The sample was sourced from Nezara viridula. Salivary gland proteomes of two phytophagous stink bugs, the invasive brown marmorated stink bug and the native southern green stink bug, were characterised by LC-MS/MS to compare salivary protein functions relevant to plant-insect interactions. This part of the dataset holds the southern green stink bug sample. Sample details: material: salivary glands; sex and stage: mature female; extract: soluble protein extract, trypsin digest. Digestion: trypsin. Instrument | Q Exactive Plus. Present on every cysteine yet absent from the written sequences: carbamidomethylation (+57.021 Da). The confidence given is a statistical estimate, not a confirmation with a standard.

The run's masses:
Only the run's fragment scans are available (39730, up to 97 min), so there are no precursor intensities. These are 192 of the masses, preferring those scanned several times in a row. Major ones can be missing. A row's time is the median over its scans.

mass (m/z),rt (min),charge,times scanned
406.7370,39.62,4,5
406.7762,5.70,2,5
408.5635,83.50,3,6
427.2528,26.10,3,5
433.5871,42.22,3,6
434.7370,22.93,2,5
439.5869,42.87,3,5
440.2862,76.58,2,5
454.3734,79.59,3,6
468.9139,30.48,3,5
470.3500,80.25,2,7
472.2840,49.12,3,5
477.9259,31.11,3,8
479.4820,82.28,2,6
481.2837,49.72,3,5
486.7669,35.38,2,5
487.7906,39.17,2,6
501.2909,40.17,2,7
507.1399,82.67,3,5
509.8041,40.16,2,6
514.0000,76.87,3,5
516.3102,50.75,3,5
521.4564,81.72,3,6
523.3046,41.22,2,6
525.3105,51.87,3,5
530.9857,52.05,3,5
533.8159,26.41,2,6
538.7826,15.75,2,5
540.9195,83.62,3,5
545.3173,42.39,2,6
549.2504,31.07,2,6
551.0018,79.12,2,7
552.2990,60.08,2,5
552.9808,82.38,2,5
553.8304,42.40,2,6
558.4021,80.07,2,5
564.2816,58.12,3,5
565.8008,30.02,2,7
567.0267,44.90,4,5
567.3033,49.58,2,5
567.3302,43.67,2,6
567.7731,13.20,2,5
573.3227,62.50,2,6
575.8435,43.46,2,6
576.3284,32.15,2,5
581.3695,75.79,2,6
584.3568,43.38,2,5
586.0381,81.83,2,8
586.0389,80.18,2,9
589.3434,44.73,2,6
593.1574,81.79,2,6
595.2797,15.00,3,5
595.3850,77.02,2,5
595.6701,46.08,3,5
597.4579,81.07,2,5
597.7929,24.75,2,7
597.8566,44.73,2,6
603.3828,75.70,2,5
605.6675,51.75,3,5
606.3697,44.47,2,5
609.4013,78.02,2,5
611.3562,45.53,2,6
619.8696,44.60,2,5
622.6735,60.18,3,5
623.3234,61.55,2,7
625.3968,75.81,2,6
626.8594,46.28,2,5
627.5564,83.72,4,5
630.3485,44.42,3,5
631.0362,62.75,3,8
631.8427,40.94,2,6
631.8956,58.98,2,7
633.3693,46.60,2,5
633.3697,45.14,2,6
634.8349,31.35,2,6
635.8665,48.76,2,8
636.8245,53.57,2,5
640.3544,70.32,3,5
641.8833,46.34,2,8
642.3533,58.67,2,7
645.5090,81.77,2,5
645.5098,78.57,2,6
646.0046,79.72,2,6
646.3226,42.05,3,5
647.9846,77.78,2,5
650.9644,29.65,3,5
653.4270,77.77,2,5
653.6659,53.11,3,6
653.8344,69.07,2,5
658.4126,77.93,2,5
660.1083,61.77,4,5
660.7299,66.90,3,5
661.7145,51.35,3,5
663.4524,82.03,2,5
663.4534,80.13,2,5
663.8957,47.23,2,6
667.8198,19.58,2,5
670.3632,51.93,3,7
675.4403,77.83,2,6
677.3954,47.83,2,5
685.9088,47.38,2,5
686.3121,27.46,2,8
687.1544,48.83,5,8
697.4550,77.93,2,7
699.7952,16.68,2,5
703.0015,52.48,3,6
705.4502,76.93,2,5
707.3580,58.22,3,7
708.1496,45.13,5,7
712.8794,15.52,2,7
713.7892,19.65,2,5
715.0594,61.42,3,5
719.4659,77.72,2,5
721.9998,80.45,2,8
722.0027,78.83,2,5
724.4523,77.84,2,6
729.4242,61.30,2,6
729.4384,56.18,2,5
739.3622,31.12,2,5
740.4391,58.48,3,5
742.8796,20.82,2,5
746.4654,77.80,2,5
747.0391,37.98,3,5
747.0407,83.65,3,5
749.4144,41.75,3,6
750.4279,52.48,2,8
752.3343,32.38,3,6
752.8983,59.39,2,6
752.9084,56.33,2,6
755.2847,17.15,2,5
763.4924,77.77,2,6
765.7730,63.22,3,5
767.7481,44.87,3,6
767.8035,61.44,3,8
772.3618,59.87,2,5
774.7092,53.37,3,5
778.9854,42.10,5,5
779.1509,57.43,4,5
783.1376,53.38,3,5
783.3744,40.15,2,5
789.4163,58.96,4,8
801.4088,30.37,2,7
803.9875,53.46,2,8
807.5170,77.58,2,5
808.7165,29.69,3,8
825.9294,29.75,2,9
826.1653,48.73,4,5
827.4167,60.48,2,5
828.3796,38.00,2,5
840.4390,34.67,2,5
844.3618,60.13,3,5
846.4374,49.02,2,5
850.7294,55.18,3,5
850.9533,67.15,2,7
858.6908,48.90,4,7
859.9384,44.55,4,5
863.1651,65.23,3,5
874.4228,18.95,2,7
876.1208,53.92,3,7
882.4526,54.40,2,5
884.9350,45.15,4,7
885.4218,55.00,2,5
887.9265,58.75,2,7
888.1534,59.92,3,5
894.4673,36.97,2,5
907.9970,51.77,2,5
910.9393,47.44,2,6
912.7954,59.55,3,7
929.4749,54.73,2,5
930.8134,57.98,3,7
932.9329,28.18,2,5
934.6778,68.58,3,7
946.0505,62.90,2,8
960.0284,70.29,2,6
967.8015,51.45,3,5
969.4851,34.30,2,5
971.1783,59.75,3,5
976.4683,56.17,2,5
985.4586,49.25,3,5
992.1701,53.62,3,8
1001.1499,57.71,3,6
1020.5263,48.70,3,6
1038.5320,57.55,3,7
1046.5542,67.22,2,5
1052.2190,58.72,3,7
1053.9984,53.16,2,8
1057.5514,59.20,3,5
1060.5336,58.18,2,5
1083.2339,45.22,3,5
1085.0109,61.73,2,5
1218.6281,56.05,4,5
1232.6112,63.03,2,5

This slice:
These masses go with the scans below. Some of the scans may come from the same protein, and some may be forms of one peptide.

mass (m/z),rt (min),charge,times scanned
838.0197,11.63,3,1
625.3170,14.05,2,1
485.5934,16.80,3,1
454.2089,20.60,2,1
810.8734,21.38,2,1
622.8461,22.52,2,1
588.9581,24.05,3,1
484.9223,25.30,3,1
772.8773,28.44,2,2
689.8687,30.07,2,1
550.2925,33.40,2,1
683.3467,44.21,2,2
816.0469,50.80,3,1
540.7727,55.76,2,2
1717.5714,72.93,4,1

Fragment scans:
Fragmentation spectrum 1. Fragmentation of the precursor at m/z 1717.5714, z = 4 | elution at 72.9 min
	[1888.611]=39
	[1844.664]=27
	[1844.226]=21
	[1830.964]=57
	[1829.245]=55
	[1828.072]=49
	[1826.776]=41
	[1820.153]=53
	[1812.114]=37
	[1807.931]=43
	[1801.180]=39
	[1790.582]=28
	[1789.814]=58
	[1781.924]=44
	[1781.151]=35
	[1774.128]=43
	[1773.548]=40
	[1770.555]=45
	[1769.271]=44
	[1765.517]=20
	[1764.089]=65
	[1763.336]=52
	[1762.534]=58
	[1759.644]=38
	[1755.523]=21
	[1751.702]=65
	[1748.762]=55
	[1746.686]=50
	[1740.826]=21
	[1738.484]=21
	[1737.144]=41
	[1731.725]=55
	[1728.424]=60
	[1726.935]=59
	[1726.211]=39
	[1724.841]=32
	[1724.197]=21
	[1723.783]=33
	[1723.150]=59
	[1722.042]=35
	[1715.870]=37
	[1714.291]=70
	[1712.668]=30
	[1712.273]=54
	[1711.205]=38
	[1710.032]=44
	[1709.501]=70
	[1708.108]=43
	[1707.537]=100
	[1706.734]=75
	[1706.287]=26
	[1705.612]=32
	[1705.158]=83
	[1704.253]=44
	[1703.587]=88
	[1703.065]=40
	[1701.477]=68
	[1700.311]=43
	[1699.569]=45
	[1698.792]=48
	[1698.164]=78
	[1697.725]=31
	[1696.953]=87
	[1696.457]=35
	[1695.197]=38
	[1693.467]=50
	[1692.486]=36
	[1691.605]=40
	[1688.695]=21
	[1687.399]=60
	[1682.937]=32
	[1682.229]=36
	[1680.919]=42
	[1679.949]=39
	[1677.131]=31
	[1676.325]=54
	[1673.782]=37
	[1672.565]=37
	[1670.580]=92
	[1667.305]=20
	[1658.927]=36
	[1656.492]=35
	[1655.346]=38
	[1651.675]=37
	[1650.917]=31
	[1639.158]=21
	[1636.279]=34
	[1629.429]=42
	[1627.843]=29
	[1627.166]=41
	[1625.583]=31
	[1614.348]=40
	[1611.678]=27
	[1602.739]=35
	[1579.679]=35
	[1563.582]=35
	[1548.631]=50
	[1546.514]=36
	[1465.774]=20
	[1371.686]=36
Annotated peaks: -
Candidates, best first: unidentified

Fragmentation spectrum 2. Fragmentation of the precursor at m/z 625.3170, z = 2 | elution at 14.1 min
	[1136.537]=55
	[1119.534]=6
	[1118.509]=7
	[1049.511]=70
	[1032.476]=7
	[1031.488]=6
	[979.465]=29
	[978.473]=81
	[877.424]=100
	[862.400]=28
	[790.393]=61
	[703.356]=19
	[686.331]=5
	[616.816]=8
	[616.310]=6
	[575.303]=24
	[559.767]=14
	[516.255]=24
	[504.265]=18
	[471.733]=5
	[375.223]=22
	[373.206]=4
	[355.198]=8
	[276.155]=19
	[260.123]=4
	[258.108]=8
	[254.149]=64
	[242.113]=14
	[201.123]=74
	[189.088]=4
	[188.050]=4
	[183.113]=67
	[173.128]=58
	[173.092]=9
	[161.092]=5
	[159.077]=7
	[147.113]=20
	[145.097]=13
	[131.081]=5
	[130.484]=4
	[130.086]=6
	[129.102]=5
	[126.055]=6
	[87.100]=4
Annotated peaks:
129.102 y1-H2O
130.086 y1-NH3
131.081 int(SA-CO)
145.097 int(AT-CO)
147.113 y1
159.077 int(SA)
161.092 int(TS-CO)
173.092 int(AT)
173.128 a2
183.113 b2-H2O
189.088 int(TS)
201.123 b2
242.113 int(SAT-H2O)
254.149 b3-H2O
260.123 int(SAT)
276.155 y2
355.198 b4-H2O
373.206 b4
375.223 y3
504.265 y4
516.255 y10-H2O²⁺
559.767 y11-H2O²⁺
575.303 y5
616.310 prec-H2O²⁺
616.816 prec-H2O²⁺+i
686.331 y6-NH3
703.356 y6
790.393 y7
877.424 y8
978.473 y9
1032.476 y10-NH3
1049.511 y10
1136.537 y11
Candidates, best first:
1) LSATSSQAEVEK, probability 0.99

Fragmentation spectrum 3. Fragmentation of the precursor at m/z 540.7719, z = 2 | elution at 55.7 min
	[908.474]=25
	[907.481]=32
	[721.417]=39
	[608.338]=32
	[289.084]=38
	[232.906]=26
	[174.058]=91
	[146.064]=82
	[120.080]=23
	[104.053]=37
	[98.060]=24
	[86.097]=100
Annotated peaks:
86.097 immonium L/I
104.053 immonium M
120.080 immonium F
146.064 a1
174.058 b1
289.084 b2
608.338 y5
721.417 y6
907.481 y8
Candidates, best first:
1) (+42.01)-MDALNFLSK, probability 0.95

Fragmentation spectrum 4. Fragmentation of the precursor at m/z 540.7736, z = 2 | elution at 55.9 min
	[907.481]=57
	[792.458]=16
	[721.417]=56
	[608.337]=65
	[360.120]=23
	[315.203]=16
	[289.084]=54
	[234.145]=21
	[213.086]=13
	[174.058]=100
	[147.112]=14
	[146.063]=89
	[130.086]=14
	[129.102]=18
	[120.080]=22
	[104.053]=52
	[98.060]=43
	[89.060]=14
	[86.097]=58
The same precursor as scan 3 and at about the same time. Recurring here: scan 3's b1, b2, y5, y6 and y8.
Annotated peaks:
86.097 immonium L/I
104.053 immonium M
120.080 immonium F
129.102 y1-H2O
130.086 y1-NH3
146.063 a1
147.112 y1
174.058 b1
234.145 y2
289.084 b2
360.120 b3
608.337 y5
721.417 y6
792.458 y7
907.481 y8
Candidates, best first:
1) (+42.01)-MDALNFLSK, probability 0.99

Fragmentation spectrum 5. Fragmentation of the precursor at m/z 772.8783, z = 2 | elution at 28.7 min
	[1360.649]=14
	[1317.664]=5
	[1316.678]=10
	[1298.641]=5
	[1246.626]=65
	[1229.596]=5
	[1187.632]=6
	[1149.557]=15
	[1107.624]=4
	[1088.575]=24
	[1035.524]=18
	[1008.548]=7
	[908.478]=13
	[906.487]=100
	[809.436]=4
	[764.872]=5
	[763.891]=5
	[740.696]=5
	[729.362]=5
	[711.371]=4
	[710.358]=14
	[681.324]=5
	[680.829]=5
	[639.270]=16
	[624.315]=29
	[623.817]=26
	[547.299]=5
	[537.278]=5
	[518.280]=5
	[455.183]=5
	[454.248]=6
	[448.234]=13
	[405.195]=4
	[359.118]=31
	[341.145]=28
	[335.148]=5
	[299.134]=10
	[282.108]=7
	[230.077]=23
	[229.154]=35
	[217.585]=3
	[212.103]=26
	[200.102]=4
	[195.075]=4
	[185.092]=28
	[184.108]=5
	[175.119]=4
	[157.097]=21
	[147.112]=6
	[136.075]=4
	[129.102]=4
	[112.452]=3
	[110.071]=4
Annotated peaks:
136.075 immonium Y
157.097 a2
175.119 y1
184.108 int(PN-CO)
185.092 b2
212.103 int(PN)
282.108 b3-NH3
299.134 b3
335.148 y2
341.145 int(PNE)
448.234 y3
547.299 y4
623.817 y10²⁺
624.315 y10²⁺+i
639.270 b6
680.829 y11²⁺
710.358 y5
729.362 y12²⁺
809.436 y6
906.487 y7
1035.524 y8
1149.557 y9
1229.596 y10-NH3
1246.626 y10
1360.649 y11
Candidates, best first:
1) SPNPNEPVYVICR, probability 0.99

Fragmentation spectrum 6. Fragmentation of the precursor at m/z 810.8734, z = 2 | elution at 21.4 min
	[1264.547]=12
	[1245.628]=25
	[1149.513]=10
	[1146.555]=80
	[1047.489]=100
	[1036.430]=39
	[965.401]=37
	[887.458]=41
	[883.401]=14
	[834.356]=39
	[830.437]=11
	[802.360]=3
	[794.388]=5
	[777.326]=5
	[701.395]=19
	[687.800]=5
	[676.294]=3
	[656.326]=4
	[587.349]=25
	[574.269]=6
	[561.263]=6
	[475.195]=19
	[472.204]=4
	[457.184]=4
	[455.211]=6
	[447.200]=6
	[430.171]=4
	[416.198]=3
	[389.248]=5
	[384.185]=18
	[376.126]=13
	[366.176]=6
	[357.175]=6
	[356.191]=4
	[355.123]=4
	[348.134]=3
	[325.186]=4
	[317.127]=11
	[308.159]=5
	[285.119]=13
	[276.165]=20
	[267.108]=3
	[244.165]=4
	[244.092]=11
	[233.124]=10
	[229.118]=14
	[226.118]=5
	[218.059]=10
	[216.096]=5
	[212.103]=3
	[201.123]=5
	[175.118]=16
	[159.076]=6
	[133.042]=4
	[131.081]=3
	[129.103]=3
Annotated peaks:
131.081 a2
133.042 immonium C(cam)
159.076 b2
175.118 y1
212.103 int(NP)
216.096 b3
218.059 int(GC)
244.092 int(EN)
276.165 y2
317.127 int(GCV)
348.134 a4
376.126 b4
389.248 y3
416.198 int(GCVV)
447.200 a5
457.184 b5-H2O
475.195 b5
574.269 b6
587.349 y5
701.395 y6
802.360 prec-NH3²⁺
830.437 y7
887.458 y8
1047.489 y9
1146.555 y10
1245.628 y11
Candidates, best first:
1) SAGCVVCGENPTITR, probability 0.99

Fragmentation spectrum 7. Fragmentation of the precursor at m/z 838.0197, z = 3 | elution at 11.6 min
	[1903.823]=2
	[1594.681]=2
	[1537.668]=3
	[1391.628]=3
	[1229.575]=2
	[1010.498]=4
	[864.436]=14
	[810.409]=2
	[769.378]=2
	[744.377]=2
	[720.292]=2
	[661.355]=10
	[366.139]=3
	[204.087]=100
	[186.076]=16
Annotated peaks: -
Candidates, best first: none found

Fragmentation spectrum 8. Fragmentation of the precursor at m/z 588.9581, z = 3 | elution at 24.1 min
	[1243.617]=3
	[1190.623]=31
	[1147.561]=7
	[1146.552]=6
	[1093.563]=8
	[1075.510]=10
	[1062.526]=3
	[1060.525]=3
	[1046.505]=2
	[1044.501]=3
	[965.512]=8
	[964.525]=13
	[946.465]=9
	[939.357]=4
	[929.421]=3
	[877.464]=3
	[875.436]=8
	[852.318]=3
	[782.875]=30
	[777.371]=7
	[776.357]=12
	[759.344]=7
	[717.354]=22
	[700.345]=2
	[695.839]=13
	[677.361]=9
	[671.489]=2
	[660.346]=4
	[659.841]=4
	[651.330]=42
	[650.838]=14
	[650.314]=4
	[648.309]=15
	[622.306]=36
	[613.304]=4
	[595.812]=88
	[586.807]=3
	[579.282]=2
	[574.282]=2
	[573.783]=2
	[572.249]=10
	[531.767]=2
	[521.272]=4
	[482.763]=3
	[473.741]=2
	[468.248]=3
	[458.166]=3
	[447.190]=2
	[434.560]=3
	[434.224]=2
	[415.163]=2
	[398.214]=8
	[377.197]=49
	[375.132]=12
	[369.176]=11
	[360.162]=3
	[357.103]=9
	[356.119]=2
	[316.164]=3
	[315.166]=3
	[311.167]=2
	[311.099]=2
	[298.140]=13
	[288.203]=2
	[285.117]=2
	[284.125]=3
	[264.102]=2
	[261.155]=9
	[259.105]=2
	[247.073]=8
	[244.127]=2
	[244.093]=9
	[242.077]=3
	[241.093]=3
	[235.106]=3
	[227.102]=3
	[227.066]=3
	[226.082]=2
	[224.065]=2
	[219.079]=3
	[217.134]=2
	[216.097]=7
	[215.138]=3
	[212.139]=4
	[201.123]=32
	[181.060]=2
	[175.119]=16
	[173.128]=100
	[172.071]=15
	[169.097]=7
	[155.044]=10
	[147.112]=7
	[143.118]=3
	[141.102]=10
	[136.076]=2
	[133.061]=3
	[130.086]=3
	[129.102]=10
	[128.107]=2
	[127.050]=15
Annotated peaks: -
Candidates, best first: unknown

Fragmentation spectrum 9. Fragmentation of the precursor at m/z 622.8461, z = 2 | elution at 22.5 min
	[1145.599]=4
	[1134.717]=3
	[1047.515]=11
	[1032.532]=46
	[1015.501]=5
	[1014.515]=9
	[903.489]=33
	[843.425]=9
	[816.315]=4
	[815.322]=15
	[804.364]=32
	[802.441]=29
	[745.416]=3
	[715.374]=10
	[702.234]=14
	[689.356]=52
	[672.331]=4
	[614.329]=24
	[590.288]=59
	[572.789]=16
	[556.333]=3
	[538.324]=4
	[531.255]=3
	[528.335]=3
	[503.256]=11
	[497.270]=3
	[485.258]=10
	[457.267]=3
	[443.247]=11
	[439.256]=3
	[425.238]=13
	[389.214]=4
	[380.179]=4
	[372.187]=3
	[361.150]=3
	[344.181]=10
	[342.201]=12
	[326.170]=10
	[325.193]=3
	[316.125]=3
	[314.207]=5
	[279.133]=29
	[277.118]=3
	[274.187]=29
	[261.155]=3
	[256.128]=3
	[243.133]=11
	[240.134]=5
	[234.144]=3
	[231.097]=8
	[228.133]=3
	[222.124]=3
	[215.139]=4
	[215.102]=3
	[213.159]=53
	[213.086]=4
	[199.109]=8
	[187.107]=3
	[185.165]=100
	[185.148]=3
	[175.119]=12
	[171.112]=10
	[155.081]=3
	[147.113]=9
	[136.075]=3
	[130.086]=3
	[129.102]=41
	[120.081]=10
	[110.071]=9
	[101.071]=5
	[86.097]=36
Annotated peaks:
86.097 immonium L/I
101.071 immonium Q
129.102 y1-H2O
130.086 y1-NH3
147.113 y1
185.165 a2
187.107 int(VS)
213.086 int(ET-H2O)
213.159 b2
215.139 int(TL)
231.097 int(ET)
243.133 int(LE)
261.155 y2
314.207 a3
326.170 int(LET-H2O)
342.201 b3
344.181 int(LET)
372.187 y3-NH3
389.214 y3
425.238 b4-H2O
443.247 b4
457.267 int(LETL)
503.256 y4
528.335 a5
538.324 b5-H2O
556.333 b5
590.288 y5
614.329 prec-NH3²⁺
672.331 y6-NH3
689.356 y6
802.441 y7
903.489 y8
1014.515 y9-H2O
1015.501 y9-NH3
1032.532 y9
Candidates, best first:
1) VLETLVSNQNK, probability 0.99

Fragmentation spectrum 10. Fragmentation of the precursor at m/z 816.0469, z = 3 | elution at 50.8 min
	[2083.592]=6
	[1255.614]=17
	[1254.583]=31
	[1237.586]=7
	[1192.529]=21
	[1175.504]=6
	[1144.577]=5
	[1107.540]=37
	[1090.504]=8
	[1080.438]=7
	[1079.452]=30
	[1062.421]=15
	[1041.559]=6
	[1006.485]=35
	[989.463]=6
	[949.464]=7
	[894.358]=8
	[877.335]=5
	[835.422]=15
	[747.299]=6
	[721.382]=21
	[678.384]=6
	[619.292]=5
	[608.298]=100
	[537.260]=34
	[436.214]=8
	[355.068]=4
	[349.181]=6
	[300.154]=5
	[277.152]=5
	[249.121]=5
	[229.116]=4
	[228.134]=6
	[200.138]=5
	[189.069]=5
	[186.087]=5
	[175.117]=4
Annotated peaks:
175.117 y1
186.087 int(AN)
189.069 b2
200.138 int(NI-CO)
228.134 int(NI)
229.116 int(LD)
249.121 int(FT)
349.181 y3
436.214 y4
537.260 y5
608.298 y6
619.292 y12-NH3²⁺
721.382 y7
747.299 b7
835.422 y8
877.335 b8-NH3
894.358 b8
949.464 y9
989.463 y10-NH3
1006.485 y10
1062.421 b10-NH3
1079.452 b10
1090.504 y11-NH3
1107.540 y11
1175.504 b11-NH3
1192.529 b11
1237.586 y12-NH3
1254.583 y12
Candidates, best first:
1) MGLDTDNFANIFTGNNIATSSSR, probability 0.99

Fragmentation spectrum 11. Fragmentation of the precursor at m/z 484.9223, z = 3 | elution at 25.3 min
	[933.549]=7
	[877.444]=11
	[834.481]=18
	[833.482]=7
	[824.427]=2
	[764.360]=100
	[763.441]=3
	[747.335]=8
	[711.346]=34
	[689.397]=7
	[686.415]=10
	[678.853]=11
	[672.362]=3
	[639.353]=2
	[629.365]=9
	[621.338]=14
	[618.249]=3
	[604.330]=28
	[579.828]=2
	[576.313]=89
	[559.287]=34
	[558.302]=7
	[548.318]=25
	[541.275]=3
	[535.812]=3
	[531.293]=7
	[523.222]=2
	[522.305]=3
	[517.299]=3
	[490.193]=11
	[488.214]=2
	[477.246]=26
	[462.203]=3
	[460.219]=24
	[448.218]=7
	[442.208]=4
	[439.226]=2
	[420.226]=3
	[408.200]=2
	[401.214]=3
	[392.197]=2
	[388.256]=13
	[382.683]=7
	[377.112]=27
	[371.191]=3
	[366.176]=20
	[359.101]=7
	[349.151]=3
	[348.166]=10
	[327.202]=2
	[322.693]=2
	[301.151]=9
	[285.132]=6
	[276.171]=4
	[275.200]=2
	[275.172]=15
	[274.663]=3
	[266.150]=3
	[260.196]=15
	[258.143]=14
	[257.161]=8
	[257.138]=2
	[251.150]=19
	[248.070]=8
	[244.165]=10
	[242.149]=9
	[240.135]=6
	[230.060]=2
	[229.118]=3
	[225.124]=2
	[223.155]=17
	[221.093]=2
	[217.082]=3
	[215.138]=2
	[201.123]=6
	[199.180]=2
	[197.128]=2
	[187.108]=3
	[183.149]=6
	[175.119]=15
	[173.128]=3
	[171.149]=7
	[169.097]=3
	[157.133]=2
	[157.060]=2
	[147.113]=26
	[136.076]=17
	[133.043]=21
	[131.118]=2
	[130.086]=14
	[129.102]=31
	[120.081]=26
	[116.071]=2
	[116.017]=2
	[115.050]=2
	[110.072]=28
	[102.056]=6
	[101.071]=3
Annotated peaks: -
Candidates, best first: no confident match

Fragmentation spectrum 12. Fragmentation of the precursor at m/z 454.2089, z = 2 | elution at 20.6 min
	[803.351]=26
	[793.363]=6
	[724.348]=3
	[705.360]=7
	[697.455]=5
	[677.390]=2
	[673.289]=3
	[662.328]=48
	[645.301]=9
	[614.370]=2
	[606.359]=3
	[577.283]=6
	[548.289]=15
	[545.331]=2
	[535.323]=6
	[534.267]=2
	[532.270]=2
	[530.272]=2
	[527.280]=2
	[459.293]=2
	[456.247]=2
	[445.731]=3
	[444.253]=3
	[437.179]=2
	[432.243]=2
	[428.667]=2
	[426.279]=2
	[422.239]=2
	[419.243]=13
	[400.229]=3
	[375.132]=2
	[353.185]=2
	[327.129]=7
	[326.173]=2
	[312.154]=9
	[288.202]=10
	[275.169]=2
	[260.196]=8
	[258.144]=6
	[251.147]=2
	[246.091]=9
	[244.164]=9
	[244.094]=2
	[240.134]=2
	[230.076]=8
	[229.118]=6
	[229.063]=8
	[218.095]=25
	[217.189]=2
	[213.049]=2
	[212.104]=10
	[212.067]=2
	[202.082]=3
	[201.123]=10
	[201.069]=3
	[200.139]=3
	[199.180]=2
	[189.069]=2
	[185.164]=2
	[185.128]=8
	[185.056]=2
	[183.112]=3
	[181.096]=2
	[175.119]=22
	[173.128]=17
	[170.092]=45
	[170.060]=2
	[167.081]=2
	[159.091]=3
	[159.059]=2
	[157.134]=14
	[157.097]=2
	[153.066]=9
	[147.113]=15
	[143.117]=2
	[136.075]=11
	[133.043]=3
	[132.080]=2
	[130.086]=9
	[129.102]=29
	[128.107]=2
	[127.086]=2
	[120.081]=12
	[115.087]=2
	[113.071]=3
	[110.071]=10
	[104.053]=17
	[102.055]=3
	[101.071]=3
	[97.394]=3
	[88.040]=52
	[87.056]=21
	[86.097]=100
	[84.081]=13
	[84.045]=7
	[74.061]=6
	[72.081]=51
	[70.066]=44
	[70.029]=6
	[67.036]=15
Annotated peaks:
84.045 immonium E-H2O
86.097 immonium L/I
87.056 a1
102.055 immonium E
104.053 immonium M
175.119 y1
218.095 a2
229.063 b2-NH3
246.091 b2
288.202 y2
375.132 int(MNE)
419.243 y3
530.272 y4-H2O
548.289 y4
645.301 y5-NH3
662.328 y5
793.363 y6
Candidates, best first:
1) NMNEMLR, probability 0.99

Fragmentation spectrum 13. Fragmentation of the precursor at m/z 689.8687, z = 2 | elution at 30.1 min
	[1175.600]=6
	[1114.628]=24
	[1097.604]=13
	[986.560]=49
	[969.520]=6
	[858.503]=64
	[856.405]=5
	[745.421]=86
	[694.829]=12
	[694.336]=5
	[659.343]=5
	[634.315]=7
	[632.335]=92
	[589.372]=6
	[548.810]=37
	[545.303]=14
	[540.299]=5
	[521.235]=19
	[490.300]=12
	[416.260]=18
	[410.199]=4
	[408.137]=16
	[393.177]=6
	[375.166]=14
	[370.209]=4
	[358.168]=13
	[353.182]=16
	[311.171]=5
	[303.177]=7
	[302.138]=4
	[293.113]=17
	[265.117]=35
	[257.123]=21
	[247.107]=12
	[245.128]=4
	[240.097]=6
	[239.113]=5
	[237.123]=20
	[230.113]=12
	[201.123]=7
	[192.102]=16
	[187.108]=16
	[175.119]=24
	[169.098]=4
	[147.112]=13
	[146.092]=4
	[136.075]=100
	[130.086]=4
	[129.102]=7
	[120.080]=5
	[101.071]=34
Annotated peaks:
101.071 immonium Q
136.075 immonium Y
175.119 y1
201.123 int(IS)
230.113 int(TQ)
237.123 a2
247.107 b2-H2O
257.123 int(QQ)
265.117 b2
303.177 y2
370.209 int(QQL)
375.166 b3-H2O
393.177 b3
416.260 y3
521.235 b4
545.303 y4
548.810 y9-H2O²⁺
632.335 y5
634.315 b5
745.421 y6
858.503 y7
986.560 y8
1114.628 y9
Candidates, best first:
1) YTQQLISEIQR, probability 0.99

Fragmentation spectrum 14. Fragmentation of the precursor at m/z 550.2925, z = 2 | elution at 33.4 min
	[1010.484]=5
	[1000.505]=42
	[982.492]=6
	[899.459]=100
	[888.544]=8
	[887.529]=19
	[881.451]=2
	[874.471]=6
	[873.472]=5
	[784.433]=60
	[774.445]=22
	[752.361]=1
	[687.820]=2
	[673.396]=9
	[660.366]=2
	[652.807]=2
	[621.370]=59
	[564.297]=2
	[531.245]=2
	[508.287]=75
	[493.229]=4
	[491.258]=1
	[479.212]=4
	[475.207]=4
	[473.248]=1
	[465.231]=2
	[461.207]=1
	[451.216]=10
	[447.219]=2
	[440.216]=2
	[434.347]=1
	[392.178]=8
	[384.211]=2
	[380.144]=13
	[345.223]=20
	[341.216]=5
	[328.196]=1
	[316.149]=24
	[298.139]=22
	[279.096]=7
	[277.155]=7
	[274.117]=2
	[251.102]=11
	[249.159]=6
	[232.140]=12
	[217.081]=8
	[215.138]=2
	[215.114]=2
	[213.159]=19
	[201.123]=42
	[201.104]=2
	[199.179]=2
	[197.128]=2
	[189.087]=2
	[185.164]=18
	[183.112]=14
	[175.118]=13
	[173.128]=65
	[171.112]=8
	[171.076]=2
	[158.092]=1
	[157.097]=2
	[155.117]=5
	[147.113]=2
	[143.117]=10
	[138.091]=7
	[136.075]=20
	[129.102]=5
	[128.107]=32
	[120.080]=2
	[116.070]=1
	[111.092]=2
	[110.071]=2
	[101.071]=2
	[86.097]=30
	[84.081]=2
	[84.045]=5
Annotated peaks: -
Candidates, best first: not identified

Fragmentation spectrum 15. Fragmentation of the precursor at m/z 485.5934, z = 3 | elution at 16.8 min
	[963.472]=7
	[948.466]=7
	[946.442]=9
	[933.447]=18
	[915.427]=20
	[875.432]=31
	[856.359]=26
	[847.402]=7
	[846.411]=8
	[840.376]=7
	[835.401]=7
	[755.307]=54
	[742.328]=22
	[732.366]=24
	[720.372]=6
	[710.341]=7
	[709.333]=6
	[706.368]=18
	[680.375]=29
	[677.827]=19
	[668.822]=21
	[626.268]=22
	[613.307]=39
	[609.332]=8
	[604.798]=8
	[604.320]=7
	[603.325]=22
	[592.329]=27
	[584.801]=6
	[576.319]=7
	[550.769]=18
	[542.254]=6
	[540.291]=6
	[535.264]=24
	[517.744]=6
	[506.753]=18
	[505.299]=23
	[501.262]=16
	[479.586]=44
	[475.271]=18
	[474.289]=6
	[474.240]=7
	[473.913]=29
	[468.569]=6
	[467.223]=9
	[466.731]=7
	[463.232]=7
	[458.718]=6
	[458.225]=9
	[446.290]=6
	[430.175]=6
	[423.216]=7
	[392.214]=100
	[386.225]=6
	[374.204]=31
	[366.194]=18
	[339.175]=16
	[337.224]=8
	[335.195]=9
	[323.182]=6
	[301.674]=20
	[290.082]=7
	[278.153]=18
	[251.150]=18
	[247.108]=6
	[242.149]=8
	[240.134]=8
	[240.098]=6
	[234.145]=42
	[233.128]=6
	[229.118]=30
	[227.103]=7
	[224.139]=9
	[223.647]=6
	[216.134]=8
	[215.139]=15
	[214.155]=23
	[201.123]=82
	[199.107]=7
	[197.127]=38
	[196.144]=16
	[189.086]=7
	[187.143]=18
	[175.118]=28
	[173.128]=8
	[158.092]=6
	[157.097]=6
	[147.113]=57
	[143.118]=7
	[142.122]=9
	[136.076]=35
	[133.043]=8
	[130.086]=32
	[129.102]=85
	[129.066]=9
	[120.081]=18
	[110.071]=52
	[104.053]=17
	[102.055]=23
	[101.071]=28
Annotated peaks:
101.071 a1
102.055 immonium E
110.071 immonium H
129.102 y1-H2O
130.086 y1-NH3
147.113 y1
214.155 a2
216.134 y2-H2O
224.139 b2-H2O
234.145 y2
242.149 b2
301.674 b5-H2O²⁺
335.195 y3
337.224 b3-H2O
366.194 b6-H2O²⁺
374.204 y4-H2O
392.214 y4
423.216 b7-H2O²⁺
466.731 b8-H2O²⁺
467.223 b8-NH3²⁺
475.271 b4-NH3
479.586 prec-H2O³⁺
505.299 y5
542.254 y10-NH3²⁺
550.769 y10²⁺
592.329 y6
603.325 b5-NH3
706.368 y7
732.366 b6-NH3
846.411 b7-NH3
933.447 b8-NH3
946.442 y9-NH3
963.472 y9
Candidates, best first:
1) QLLHQENSIGTSK, probability 0.99

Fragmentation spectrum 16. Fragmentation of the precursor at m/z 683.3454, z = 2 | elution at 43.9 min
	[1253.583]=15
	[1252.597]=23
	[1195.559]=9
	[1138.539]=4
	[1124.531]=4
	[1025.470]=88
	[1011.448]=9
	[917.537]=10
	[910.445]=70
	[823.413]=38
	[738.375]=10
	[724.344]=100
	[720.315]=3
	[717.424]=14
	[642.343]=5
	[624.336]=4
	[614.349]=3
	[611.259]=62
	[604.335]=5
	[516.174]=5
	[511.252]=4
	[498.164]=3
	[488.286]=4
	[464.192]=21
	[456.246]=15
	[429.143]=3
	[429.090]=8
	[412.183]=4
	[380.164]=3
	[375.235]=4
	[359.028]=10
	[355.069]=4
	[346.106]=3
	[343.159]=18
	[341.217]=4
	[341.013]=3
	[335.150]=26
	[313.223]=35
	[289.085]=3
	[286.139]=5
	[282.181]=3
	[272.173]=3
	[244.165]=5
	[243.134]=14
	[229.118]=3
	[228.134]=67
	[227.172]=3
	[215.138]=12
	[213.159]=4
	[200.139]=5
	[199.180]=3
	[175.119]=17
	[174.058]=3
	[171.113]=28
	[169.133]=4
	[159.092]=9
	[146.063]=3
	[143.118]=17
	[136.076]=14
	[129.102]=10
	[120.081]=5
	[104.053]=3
Annotated peaks:
120.081 immonium F
143.118 a2
171.113 b2
175.119 y1
200.139 a3
213.159 int(VL)
228.134 b3
229.118 int(LD)
286.139 int(GLD)
313.223 a4
335.150 y2
341.217 b4
343.159 int(GGLD)
456.246 b5
464.192 y3
611.259 y4
614.349 a7
624.336 b7-H2O
642.343 b7
724.344 y5
823.413 y6
910.445 y7
1025.470 y8
1252.597 y11
Candidates, best first:
1) LGGLDSVLFECR, probability 0.99

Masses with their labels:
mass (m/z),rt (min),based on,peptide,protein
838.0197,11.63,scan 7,not assigned,-
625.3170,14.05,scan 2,LSATSSQAEVEK,ADP-ribosyl cyclase/cyclic ADP-ribose hydrolase (A0A9P0HK15)
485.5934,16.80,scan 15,QLLHQENSIGTSK,Adenylyltransferase and sulfurtransferase MOCS3 homolog (A0A9P0HBT7)
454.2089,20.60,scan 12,NMNEMLR,ADP-ribosyl cyclase/cyclic ADP-ribose hydrolase (A0A9P0HK15)
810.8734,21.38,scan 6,SAGCVVCGENPTITR,Adenylyltransferase and sulfurtransferase MOCS3 homolog (A0A9P0HBT7)
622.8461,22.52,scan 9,VLETLVSNQNK,Adenylyltransferase and sulfurtransferase MOCS3 homolog (A0A9P0HBT7)
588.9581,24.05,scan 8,not assigned,-
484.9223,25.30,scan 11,not assigned,-
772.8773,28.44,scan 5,SPNPNEPVYVICR,Adenylyltransferase and sulfurtransferase MOCS3 homolog (A0A9P0HBT7)
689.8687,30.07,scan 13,YTQQLISEIQR,ADP-ribosyl cyclase/cyclic ADP-ribose hydrolase (A0A9P0HK15)
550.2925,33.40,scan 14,not assigned,-
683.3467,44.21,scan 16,LGGLDSVLFECR,ADP-ribosyl cyclase/cyclic ADP-ribose hydrolase (A0A9P0HK15)
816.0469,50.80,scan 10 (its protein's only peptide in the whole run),MGLDTDNFANIFTGNNIATSSSR,Uncharacterized protein (A0A9P0MVT6) (rests on one peptide)
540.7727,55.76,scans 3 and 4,(+42.01)-MDALNFLSK,Adenylyltransferase and sulfurtransferase MOCS3 homolog (A0A9P0HBT7)
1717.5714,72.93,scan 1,not assigned,-

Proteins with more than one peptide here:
- Scans 2, 12, 13 and 16: 4 peptides of ADP-ribosyl cyclase/cyclic ADP-ribose hydrolase (NEZAVI_LOCUS11813, A0A9P0HK15). These scans cover residues 136-147, 152-162, 178-184 and 291-302 of its 911 residues.
- Scans 3, 4, 5, 6, 9 and 15: 5 peptides of Adenylyltransferase and sulfurtransferase MOCS3 homolog (NEZAVI_LOCUS8524, A0A9P0HBT7). These scans cover residues 1-9, 30-40, 113-125, 282-296 and 382-394 of its 437 residues.